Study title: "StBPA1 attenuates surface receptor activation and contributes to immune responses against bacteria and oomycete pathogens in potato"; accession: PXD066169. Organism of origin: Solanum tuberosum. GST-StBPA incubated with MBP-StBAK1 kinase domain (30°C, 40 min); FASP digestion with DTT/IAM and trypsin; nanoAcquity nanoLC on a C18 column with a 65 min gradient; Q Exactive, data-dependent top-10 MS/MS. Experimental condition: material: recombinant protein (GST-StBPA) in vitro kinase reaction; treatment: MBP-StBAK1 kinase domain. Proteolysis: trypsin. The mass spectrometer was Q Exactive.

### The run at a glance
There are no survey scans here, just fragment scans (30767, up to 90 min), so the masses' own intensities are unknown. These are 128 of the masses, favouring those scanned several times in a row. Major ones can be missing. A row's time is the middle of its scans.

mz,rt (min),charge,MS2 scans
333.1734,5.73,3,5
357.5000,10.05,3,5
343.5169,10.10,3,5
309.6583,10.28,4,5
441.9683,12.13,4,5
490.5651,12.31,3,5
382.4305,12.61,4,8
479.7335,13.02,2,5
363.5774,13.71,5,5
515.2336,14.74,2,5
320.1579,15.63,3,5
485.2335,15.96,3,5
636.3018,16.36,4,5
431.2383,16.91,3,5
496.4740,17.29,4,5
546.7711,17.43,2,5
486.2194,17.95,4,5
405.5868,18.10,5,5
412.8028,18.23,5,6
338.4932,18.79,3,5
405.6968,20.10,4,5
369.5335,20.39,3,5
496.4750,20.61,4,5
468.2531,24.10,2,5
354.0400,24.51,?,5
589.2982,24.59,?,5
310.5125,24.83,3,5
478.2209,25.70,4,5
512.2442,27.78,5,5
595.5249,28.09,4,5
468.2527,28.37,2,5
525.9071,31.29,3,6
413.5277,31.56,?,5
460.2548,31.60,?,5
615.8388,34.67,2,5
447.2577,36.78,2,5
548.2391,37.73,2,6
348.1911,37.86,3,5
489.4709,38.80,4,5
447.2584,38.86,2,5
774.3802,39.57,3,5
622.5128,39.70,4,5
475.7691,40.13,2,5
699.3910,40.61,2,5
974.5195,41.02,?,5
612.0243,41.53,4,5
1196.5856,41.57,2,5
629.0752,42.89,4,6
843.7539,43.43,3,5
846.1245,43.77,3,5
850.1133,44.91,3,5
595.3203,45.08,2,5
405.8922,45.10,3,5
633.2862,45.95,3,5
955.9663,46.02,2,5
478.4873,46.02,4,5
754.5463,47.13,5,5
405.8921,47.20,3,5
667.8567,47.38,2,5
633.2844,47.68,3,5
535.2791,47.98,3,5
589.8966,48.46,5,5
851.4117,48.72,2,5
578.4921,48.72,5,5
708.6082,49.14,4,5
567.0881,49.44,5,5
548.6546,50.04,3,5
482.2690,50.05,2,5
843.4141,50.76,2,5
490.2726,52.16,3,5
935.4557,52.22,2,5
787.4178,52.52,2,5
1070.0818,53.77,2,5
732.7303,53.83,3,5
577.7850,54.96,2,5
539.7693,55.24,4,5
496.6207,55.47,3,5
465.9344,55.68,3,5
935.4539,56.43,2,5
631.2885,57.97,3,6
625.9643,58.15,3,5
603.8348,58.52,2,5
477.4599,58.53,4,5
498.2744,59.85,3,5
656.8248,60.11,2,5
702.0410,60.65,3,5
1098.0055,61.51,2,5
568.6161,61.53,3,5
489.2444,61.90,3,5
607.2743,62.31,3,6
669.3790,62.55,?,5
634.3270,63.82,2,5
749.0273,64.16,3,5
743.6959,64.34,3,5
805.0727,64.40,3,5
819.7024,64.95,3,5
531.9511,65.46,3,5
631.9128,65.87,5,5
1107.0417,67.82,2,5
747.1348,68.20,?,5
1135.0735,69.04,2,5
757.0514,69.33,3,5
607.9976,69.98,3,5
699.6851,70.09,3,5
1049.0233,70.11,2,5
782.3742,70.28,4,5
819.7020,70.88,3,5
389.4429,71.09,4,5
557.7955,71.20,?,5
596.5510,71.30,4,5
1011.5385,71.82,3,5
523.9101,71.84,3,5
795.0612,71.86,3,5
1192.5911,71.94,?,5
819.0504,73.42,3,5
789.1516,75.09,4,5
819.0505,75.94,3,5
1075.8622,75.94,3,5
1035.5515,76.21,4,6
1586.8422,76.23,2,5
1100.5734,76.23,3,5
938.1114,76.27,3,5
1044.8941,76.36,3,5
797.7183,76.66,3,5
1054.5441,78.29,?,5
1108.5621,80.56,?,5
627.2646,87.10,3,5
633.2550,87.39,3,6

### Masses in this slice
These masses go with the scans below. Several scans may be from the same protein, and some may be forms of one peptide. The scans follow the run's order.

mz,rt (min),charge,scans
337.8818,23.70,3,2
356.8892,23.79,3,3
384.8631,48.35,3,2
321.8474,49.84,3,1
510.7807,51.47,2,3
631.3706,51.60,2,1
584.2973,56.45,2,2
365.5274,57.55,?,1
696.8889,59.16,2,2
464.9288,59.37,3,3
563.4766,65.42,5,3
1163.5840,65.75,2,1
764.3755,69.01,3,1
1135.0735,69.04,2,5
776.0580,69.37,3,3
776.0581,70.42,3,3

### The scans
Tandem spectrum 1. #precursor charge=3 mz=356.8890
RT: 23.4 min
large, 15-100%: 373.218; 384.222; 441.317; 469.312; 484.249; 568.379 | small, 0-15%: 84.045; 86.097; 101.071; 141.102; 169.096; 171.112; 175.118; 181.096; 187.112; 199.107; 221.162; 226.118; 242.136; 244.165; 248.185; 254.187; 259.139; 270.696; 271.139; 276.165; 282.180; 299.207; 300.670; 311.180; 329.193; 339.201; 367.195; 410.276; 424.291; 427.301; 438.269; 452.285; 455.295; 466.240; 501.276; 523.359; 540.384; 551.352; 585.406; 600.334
Labelled peaks: 175.12: y1; 276.17: y2; 373.22: y3; 187.11: y3++; 501.28: y4; 171.11: b1; 299.21: b2; 469.31: b4; 568.38: b5; 259.14: y2-NH3; 484.25: y4-NH3; 242.14: y4-H2O++; 282.18: b2-NH3; 141.10: b2-H2O++; 339.20: b3-NH3; 452.29: b4-NH3; 551.35: b5-NH3; 441.32: a4; 540.38: a5; 181.10: int(PT-H2O); 199.11: int(PT); 226.12: int(QP); 438.27: int(LVQP); 84.05: Q-NH3 immonium; 86.10: L/I immonium; 101.07: Q immonium
Top candidate: (cam)-IKGLVQPTR (confidence 70%) or IK(cam)GLVQPTR (confidence 20%)
Protein: Glutathione S-transferase class-mu 26 kDa isozyme (P08515, Schistosoma japonicum)

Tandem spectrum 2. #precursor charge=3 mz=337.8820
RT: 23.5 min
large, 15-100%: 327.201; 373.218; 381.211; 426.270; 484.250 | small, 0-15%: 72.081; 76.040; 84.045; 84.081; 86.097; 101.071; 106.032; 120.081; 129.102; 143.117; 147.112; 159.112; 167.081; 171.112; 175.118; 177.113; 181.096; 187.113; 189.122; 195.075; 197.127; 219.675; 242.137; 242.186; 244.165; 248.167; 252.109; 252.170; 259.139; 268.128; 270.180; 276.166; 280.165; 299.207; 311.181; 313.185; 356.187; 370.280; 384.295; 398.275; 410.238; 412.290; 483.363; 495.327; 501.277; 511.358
Labelled peaks: 175.12: y1; 276.17: y2; 373.22: y3; 187.11: y3++; 501.28: y4; 242.19: b2; 299.21: b3; 412.29: b4; 511.36: b5; 259.14: y2-NH3; 484.25: y4-NH3; 242.14: y4-H2O++; 384.30: a4; 483.36: a5; 143.12: int(GL-CO); 171.11: int(GL); 270.18: int(GLV); 398.28: int(KGLV); 72.08: V immonium; 84.05: Q-NH3 immonium; 84.08: K-NH3 immonium; 86.10: L/I immonium; 101.07: Q immonium
Top candidate: IKGLVQPTR (confidence 99%)
Protein: Glutathione S-transferase class-mu 26 kDa isozyme (P08515, Schistosoma japonicum)

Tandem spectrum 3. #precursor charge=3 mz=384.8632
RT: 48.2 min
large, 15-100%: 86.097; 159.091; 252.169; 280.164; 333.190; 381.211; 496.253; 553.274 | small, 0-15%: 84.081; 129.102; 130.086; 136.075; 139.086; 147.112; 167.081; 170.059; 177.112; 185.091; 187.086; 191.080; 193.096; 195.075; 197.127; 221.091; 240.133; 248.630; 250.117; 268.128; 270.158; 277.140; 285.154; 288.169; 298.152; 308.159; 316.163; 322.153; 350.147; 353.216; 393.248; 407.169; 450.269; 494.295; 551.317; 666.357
Labelled peaks: 147.11: y1; 333.19: y2; 496.25: y3; 248.63: y3++; 553.27: y4; 277.14: y4++; 666.36: y5; 129.10: y1-H2O; 130.09: y1-NH3; 316.16: y2-NH3; 167.08: int(SP-H2O); 185.09: int(SP); 193.10: int(GY-CO); 221.09: int(GY); 322.15: int(YW-CO); 350.15: int(YW); 407.17: int(GYW); 84.08: K-NH3 immonium; 86.10: L/I immonium; 136.08: Y immonium; 159.09: W immonium
Top candidate: (ac)-M(ox)SPILGYWK (confidence 95%)
Protein: Glutathione S-transferase class-mu 26 kDa isozyme (P08515, Schistosoma japonicum)

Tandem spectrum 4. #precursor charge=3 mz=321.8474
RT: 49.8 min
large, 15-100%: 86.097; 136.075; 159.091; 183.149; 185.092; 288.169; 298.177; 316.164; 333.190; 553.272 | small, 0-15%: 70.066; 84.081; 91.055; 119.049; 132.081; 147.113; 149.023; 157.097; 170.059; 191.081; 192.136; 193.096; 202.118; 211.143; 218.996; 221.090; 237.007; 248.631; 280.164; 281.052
Against scan 3, this peptide measures about 189.05 Da lighter. Recurring here: that scan's y1, y2, y3++ and y4.
Labelled peaks: 147.11: y1; 333.19: y2; 248.63: y3++; 553.27: y4; 185.09: b2; 298.18: b3; 316.16: y2-NH3; 280.16: b3-H2O; 157.10: a2; 183.15: int(PI-CO); 193.10: int(GY-CO); 211.14: int(PI); 221.09: int(GY); 70.07: P immonium; 84.08: K-NH3 immonium; 86.10: L/I immonium; 136.08: Y immonium; 159.09: W immonium
Top candidate: SPILGYWK (confidence 99%)
Protein: Glutathione S-transferase class-mu 26 kDa isozyme (P08515, Schistosoma japonicum)

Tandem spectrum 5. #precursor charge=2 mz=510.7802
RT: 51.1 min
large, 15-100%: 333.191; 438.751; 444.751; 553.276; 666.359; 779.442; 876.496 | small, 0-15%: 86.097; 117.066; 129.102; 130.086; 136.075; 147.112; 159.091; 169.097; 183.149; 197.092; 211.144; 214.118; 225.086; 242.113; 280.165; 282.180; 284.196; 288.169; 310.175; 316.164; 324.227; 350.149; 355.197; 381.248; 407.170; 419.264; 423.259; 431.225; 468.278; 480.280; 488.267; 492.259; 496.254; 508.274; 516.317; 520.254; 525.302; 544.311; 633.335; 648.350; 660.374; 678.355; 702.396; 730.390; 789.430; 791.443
Relative to scan 4, the neutral mass is about 57.03 Da heavier. Shared peaks include that scan's y1, y2 and y4. Moved by the same mass: scan 4's b2 to 242.11, b3 to 355.20.
Labelled peaks: 147.11: y1; 333.19: y2; 496.25: y3; 553.28: y4; 666.36: y5; 779.44: y6; 876.50: y7; 438.75: y7++; 242.11: b2; 355.20: b3; 468.28: b4; 525.30: b5; 129.10: y1-H2O; 130.09: y1-NH3; 316.16: y2-NH3; 117.07: a1; 214.12: a2; 183.15: int(PI-CO); 211.14: int(PI); 284.20: int(ILG); 324.23: int(PIL); 350.15: int(YW); 381.25: int(PILG); 407.17: int(GYW); 520.25: int(LGYW); 544.31: int(PILGY); 730.39: int(PILGYW); 86.10: L/I immonium; 136.08: Y immonium; 159.09: W immonium
Top candidate: (cam)-SPILGYWK (confidence 85%)
Protein: Glutathione S-transferase class-mu 26 kDa isozyme (P08515, Schistosoma japonicum)

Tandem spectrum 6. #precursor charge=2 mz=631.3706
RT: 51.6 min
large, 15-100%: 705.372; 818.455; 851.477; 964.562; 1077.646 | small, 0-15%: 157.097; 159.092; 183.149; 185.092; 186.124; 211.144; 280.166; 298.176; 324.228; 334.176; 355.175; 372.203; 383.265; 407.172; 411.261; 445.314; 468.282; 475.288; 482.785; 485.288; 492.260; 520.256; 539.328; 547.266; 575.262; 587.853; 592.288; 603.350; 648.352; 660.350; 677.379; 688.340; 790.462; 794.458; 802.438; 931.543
Labelled peaks: 445.31: y3; 794.46: y5; 851.48: y6; 964.56: y7; 482.79: y7++; 1077.65: y8; 539.33: y8++; 587.85: y9++; 185.09: b2; 298.18: b3; 411.26: b4; 468.28: b5; 186.12: y1-H2O; 280.17: b3-H2O; 157.10: a2; 383.27: a4; 183.15: int(PI-CO); 211.14: int(PI); 324.23: int(PIL); 334.18: int(LGY); 407.17: int(GYW); 520.26: int(LGYW); 159.09: W immonium
Top candidate: SPILGYWKIK(cam) (confidence 35%) or SPILGYWK(cam)IK (confidence 35%)
Protein: Glutathione S-transferase class-mu 26 kDa isozyme (P08515, Schistosoma japonicum), if the peptide is right

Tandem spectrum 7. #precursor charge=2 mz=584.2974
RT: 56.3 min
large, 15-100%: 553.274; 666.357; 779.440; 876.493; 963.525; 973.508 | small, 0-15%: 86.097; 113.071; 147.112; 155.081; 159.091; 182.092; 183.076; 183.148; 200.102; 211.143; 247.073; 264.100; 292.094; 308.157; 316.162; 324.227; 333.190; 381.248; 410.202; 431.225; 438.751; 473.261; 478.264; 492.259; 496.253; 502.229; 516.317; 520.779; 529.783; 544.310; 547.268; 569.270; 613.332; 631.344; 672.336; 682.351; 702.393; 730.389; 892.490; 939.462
Against scan 3, this peptide measures about 15.01 Da heavier. Shared peaks include that scan's y1, y2, y3, y4 and y5.
Labelled peaks: 147.11: y1; 333.19: y2; 496.25: y3; 553.27: y4; 666.36: y5; 779.44: y6; 876.49: y7; 438.75: y7++; 963.53: y8; 292.09: b2; 502.23: b4; 672.34: b6; 316.16: y2-NH3; 473.26: y8-H2O++; 264.10: a2; 183.15: int(PI-CO); 211.14: int(PI); 324.23: int(PIL); 381.25: int(PILG); 544.31: int(PILGY); 730.39: int(PILGYW); 86.10: L/I immonium; 159.09: W immonium
Top candidate: (cam)-M(ox)SPILGYWK (confidence 90%)
Protein: Glutathione S-transferase class-mu 26 kDa isozyme (P08515, Schistosoma japonicum)

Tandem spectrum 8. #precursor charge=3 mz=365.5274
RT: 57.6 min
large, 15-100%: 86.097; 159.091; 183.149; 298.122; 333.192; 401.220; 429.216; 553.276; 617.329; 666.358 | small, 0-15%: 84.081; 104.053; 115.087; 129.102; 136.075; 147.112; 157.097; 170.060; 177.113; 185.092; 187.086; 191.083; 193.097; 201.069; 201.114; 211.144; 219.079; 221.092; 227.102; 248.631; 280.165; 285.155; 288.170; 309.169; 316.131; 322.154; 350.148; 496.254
Relative to scan 7, this peptide measures about 73.02 Da lighter. Recurring here: scan 7's y1, y2, y3, y4 and y5. Shifted by that mass: that scan's b2 to 219.08, b4 to 429.22.
Labelled peaks: 147.11: y1; 333.19: y2; 496.25: y3; 248.63: y3++; 553.28: y4; 666.36: y5; 219.08: b2; 316.13: b3; 429.22: b4; 129.10: y1-H2O; 201.07: b2-H2O; 298.12: b3-H2O; 191.08: a2; 401.22: a4; 157.10: int(SP-CO); 183.15: int(PI-CO); 185.09: int(SP); 193.10: int(GY-CO); 211.14: int(PI); 221.09: int(GY); 322.15: int(YW-CO); 350.15: int(YW); 84.08: K-NH3 immonium; 86.10: L/I immonium; 104.05: M immonium; 136.08: Y immonium; 159.09: W immonium
Top candidate: MSPILGYWK (confidence 99%)
Protein: Glutathione S-transferase class-mu 26 kDa isozyme (P08515, Schistosoma japonicum)

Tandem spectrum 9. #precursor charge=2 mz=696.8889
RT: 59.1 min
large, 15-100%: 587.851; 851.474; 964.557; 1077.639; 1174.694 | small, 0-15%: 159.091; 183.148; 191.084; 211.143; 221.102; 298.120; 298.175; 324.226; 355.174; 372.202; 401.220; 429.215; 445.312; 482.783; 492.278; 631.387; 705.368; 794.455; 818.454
Against scan 8, this peptide measures about 298.20 Da heavier. Shared peaks include scan 8's b4. Shifted by that mass: that scan's y1 to 445.31 (y3 here), y2 to 631.39 (y4 here), y3 to 794.46 (y5 here), y4 to 851.47 (y6 here), y5 to 964.56 (y7 here).
Labelled peaks: 445.31: y3; 631.39: y4; 794.46: y5; 851.47: y6; 964.56: y7; 482.78: y7++; 1077.64: y8; 1174.69: y9; 587.85: y9++; 429.22: b4; 298.12: b3-H2O; 191.08: a2; 401.22: a4; 183.15: int(PI-CO); 211.14: int(PI); 298.18: int(SPI); 324.23: int(PIL); 372.20: int(WK(cam)); 159.09: W immonium
Top candidate: MSPILGYWK(cam)IK (confidence 70%)
Protein: Glutathione S-transferase class-mu 26 kDa isozyme (P08515, Schistosoma japonicum), if the peptide is right

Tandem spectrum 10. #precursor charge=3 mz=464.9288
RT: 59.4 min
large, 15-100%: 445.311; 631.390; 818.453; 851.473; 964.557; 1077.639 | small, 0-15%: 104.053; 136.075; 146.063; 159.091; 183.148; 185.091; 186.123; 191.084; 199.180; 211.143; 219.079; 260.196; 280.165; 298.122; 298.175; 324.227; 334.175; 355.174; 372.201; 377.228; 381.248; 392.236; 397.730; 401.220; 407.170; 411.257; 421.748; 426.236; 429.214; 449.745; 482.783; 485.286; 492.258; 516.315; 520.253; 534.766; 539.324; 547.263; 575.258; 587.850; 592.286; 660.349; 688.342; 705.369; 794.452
Relative to scan 8, this peptide measures about 298.20 Da heavier. The peaks in common include that scan's b2 and b4. Shifted by that mass, divided by the ion's charge: scan 8's y1 to 445.31 (y3 here), y2 to 631.39 (y4 here), y3 to 794.45 (y5 here), y3++ to 397.73 (y5++ here), y4 to 851.47 (y6 here).
Labelled peaks: 260.20: y2; 445.31: y3; 631.39: y4; 794.45: y5; 397.73: y5++; 851.47: y6; 426.24: y6++; 964.56: y7; 482.78: y7++; 1077.64: y8; 539.32: y8++; 587.85: y9++; 392.24: y9+++; 219.08: b2; 429.21: b4; 298.12: b3-H2O; 191.08: a2; 401.22: a4; 183.15: int(PI-CO); 185.09: int(SP); 211.14: int(PI); 280.17: int(SPI-H2O); 298.18: int(SPI); 324.23: int(PIL); 334.18: int(LGY); 372.20: int(WK(cam)); 381.25: int(PILG); 407.17: int(GYW); 411.26: int(SPIL); 485.29: int(WK(cam)I); 520.25: int(LGYW); 592.29: int(GYWK(cam)); 104.05: M immonium; 136.08: Y immonium; 159.09: W immonium
Top candidate: MSPILGYWK(cam)IK (confidence 80%) or MSPILGYWKIK(cam) (confidence 5%)
Protein: Glutathione S-transferase class-mu 26 kDa isozyme (P08515, Schistosoma japonicum)

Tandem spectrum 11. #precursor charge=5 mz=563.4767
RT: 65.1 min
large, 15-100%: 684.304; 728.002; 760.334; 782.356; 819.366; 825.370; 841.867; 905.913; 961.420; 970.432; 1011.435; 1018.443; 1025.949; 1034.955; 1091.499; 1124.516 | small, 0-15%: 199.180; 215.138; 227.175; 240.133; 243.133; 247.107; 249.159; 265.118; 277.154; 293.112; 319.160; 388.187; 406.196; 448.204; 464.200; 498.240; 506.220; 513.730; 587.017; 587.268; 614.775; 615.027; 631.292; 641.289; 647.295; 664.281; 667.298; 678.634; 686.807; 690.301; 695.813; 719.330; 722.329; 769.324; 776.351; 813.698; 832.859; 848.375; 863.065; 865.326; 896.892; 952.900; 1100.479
Labelled peaks: 319.16: y3; 448.20: y4; 719.33: y6; 848.38: y7; 1011.44: y8; 506.22: y8++; 1124.52: y9; 631.29: y10++; 695.81: y11++; 760.33: y12++; 841.87: y13++; 905.91: y14++; 970.43: y15++; 647.30: y15+++; 1034.96: y16++; 690.30: y16+++; 1091.50: y17++; 728.00: y17+++; 782.36: y18+++; 825.37: y19+++; 863.07: y20+++; 227.18: b2; 686.81: y11-H2O++; 832.86: y13-H2O++; 961.42: y15-H2O++; 1025.95: y16-H2O++; 199.18: a2; 215.14: int(LE-CO); 243.13: int(LE); 249.16: int(YL-CO); 265.12: int(EY-CO); 277.15: int(YL); 293.11: int(EY); 388.19: int(LEY-H2O); 406.20: int(LEY)
Top candidate: LLLEYLEEKYEEHLYERDEGDK (confidence 99%)
Protein: Glutathione S-transferase class-mu 26 kDa isozyme (P08515, Schistosoma japonicum)

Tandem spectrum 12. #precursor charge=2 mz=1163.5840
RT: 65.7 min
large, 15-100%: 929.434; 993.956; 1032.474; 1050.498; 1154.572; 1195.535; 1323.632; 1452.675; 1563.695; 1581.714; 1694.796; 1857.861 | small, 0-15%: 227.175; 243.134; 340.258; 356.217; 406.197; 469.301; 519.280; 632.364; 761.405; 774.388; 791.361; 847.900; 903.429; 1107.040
Against scan 11, this peptide measures about 487.19 Da lighter. Recurring here: that scan's b2. Shifted by that mass, divided by the ion's charge: that scan's y16++ to 791.36 (y11++ here), y17++ to 847.90 (y12++ here).
Labelled peaks: 774.39: y5; 903.43: y6; 1032.47: y7; 1195.54: y8; 1323.63: y9; 1452.68: y10; 1581.71: y11; 791.36: y11++; 1694.80: y12; 847.90: y12++; 1857.86: y13; 929.43: y13++; 993.96: y14++; 1050.50: y15++; 1107.04: y16++; 227.18: b2; 340.26: b3; 469.30: b4; 632.36: b5; 1563.70: y11-H2O; 1154.57: prec-H2O++; 243.13: int(LE); 356.22: int(LLE); 406.20: int(LEY); 519.28: int(LLEY)
Top candidate: LLLEYLEEKYEEH(cam)LYER (confidence 55%) or LLLEYLEEKYEEHLYE(cam)R (confidence 15%)
Protein: Glutathione S-transferase class-mu 26 kDa isozyme (P08515, Schistosoma japonicum), if the peptide is right

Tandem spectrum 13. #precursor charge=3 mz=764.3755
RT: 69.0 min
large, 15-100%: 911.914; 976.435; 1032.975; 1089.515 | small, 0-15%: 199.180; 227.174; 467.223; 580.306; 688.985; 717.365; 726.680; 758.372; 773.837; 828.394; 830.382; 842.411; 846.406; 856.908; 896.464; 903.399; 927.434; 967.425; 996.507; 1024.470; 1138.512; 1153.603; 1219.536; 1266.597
Compared with scan 11, this peptide measures about 522.24 Da lighter. Recurring here: scan 11's b2. Shifted by that mass, divided by the ion's charge: scan 11's y16++ to 773.84 (y11++ here), y17++ to 830.38 (y12++ here), y20+++ to 688.99 (y15+++ here).
Labelled peaks: 467.22: y3; 580.31: y4; 717.37: y5; 846.41: y6; 1138.51: y8; 1266.60: y9; 773.84: y11++; 830.38: y12++; 911.91: y13++; 976.44: y14++; 1032.98: y15++; 688.99: y15+++; 1089.52: y16++; 726.68: y16+++; 227.17: b2; 896.46: b7; 1153.60: b9; 828.39: y6-H2O; 903.40: y13-NH3++; 967.43: y14-H2O++; 1024.47: y15-NH3++; 199.18: a2; 758.37: prec-H2O+++
Top candidate: LLLEYLEEKYEEHLYER plus a sodium ion in place of a proton (+21.982 Da), site not determined (confidence 90%)
Protein: Glutathione S-transferase class-mu 26 kDa isozyme (P08515, Schistosoma japonicum)

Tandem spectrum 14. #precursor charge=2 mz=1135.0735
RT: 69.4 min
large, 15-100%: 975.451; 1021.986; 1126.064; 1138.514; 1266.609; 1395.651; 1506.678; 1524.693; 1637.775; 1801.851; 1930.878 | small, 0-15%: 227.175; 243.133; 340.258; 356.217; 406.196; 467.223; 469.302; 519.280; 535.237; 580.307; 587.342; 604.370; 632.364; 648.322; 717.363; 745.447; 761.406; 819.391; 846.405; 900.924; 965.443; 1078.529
Relative to scan 13, this peptide measures about 21.97 Da lighter. Shared peaks include scan 13's b2, y3, y4, y5, y6, y8 and y9. Shifted by that mass, divided by the ion's charge: scan 13's y12++ to 819.39, y13++ to 900.92, y14++ to 965.44, y15++ to 1021.99, y16++ to 1078.53.
Labelled peaks: 467.22: y3; 580.31: y4; 717.36: y5; 846.41: y6; 975.45: y7; 1138.51: y8; 1266.61: y9; 1395.65: y10; 1524.69: y11; 1637.78: y12; 819.39: y12++; 900.92: y13++; 965.44: y14++; 1021.99: y15++; 1078.53: y16++; 227.18: b2; 340.26: b3; 469.30: b4; 632.36: b5; 745.45: b6; 1506.68: y11-H2O; 604.37: a5; 1126.06: prec-H2O++; 243.13: int(LE); 356.22: int(LLE); 406.20: int(LEY); 519.28: int(LLEY); 535.24: int(EYLE)
Top candidate: LLLEYLEEKYEEHLYER (confidence 99%)
Protein: Glutathione S-transferase class-mu 26 kDa isozyme (P08515, Schistosoma japonicum)

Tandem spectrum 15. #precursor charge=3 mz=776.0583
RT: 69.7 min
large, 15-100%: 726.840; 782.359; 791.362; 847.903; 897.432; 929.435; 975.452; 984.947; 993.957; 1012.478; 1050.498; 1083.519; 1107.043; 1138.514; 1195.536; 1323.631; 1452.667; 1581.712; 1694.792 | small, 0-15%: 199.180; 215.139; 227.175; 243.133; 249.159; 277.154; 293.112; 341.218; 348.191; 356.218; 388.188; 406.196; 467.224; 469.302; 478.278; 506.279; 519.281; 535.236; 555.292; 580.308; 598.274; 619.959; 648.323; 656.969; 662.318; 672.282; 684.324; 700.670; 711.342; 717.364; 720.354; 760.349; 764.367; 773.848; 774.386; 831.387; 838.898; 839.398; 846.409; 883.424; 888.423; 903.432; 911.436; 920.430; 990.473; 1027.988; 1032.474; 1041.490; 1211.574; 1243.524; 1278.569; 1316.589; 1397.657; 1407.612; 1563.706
Labelled peaks: 467.22: y3; 580.31: y4; 774.39: y5; 903.43: y6; 1032.47: y7; 1195.54: y8; 598.27: y8++; 1323.63: y9; 662.32: y9++; 1452.67: y10; 726.84: y10++; 1581.71: y11; 791.36: y11++; 1694.79: y12; 847.90: y12++; 929.44: y13++; 993.96: y14++; 1050.50: y15++; 700.67: y15+++; 1107.04: y16++; 227.18: b2; 469.30: b4; 1563.71: y11-H2O; 782.36: y11-H2O++; 838.90: y12-H2O++; 920.43: y13-H2O++; 984.95: y14-H2O++; 1041.49: y15-H2O++; 199.18: a2; 215.14: int(LE-CO); 243.13: int(LE); 249.16: int(YL-CO); 277.15: int(YL); 293.11: int(EY); 356.22: int(LLE); 388.19: int(LEY-H2O); 406.20: int(LEY); 519.28: int(LLEY); 535.24: int(EYLE); 839.40: y12-H2O++ isotope
Top candidate: LLLEYLEEKYEEH(cam)LYER (confidence 30%) or LLLEYLEEK(cam)YEEHLYER (confidence 15%) or LLLEYLEEKYE(cam)EHLYER (confidence 15%) or LLLEYLEEKYEE(cam)HLYER (confidence 10%)
Protein: Glutathione S-transferase class-mu 26 kDa isozyme (P08515, Schistosoma japonicum), if the peptide is right

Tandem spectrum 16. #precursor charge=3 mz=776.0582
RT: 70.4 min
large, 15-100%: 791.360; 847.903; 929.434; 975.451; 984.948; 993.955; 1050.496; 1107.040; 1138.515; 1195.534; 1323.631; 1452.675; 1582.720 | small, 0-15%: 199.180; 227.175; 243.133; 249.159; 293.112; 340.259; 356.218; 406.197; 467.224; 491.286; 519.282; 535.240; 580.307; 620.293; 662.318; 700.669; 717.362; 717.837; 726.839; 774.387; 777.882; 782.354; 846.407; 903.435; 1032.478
Labelled peaks: 467.22: y3; 580.31: y4; 717.36: y5; 846.41: y6; 975.45: y7; 1138.52: y8; 1323.63: y9; 662.32: y9++; 1452.68: y10; 726.84: y10++; 791.36: y11++; 847.90: y12++; 929.43: y13++; 993.96: y14++; 1050.50: y15++; 700.67: y15+++; 1107.04: y16++; 227.18: b2; 340.26: b3; 717.84: y10-H2O++; 782.35: y11-H2O++; 984.95: y14-H2O++; 199.18: a2; 243.13: int(LE); 293.11: int(EY); 356.22: int(LLE); 406.20: int(LEY); 519.28: int(LLEY); 535.24: int(EYLE)
Top candidate: LLLEYLEEK(cam)YEEHLYER (confidence 45%) or LLLEYLEEKYEEH(cam)LYER (confidence 20%)
Protein: Glutathione S-transferase class-mu 26 kDa isozyme (P08515, Schistosoma japonicum), if the peptide is right

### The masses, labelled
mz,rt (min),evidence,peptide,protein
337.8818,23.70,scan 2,IKGLVQPTR,Glutathione S-transferase class-mu 26 kDa isozyme (P08515)
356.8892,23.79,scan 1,(cam)-IKGLVQPTR (site uncertain),Glutathione S-transferase class-mu 26 kDa isozyme (P08515)
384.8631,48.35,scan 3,(ac)-M(ox)SPILGYWK,Glutathione S-transferase class-mu 26 kDa isozyme (P08515)
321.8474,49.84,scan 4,SPILGYWK,Glutathione S-transferase class-mu 26 kDa isozyme (P08515)
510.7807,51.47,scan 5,(cam)-SPILGYWK,Glutathione S-transferase class-mu 26 kDa isozyme (P08515)
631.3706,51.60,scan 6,SPILGYWKIK(cam) (only a guess),"Glutathione S-transferase class-mu 26 kDa isozyme (P08515), if the peptide is right"
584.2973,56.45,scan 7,(cam)-M(ox)SPILGYWK,Glutathione S-transferase class-mu 26 kDa isozyme (P08515)
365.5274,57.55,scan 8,MSPILGYWK,Glutathione S-transferase class-mu 26 kDa isozyme (P08515)
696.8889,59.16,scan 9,MSPILGYWK(cam)IK (uncertain),"Glutathione S-transferase class-mu 26 kDa isozyme (P08515), if the peptide is right"
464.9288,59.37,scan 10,MSPILGYWK(cam)IK (site uncertain),Glutathione S-transferase class-mu 26 kDa isozyme (P08515)
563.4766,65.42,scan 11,LLLEYLEEKYEEHLYERDEGDK,Glutathione S-transferase class-mu 26 kDa isozyme (P08515)
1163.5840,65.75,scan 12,LLLEYLEEKYEEH(cam)LYER (uncertain),"Glutathione S-transferase class-mu 26 kDa isozyme (P08515), if the peptide is right"
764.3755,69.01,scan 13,"LLLEYLEEKYEEHLYER and a sodium ion in place of a proton (+21.982 Da), position not fixed by the fragments",Glutathione S-transferase class-mu 26 kDa isozyme (P08515)
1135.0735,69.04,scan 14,LLLEYLEEKYEEHLYER,Glutathione S-transferase class-mu 26 kDa isozyme (P08515)
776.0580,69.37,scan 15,LLLEYLEEKYEEH(cam)LYER (only a guess),"Glutathione S-transferase class-mu 26 kDa isozyme (P08515), if the peptide is right"
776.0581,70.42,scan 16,LLLEYLEEK(cam)YEEHLYER (only a guess),"Glutathione S-transferase class-mu 26 kDa isozyme (P08515), if the peptide is right"

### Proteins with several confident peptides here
- Scans 1, 2, 3, 4, 5, 7, 8, 10, 11, 13 and 14: 6 peptides of Glutathione S-transferase class-mu 26 kDa isozyme (P08515, Schistosoma japonicum). These scans cover residues 1-40 of its 218 residues. Scans 6, 9, 12, 15 and 16 may belong here too.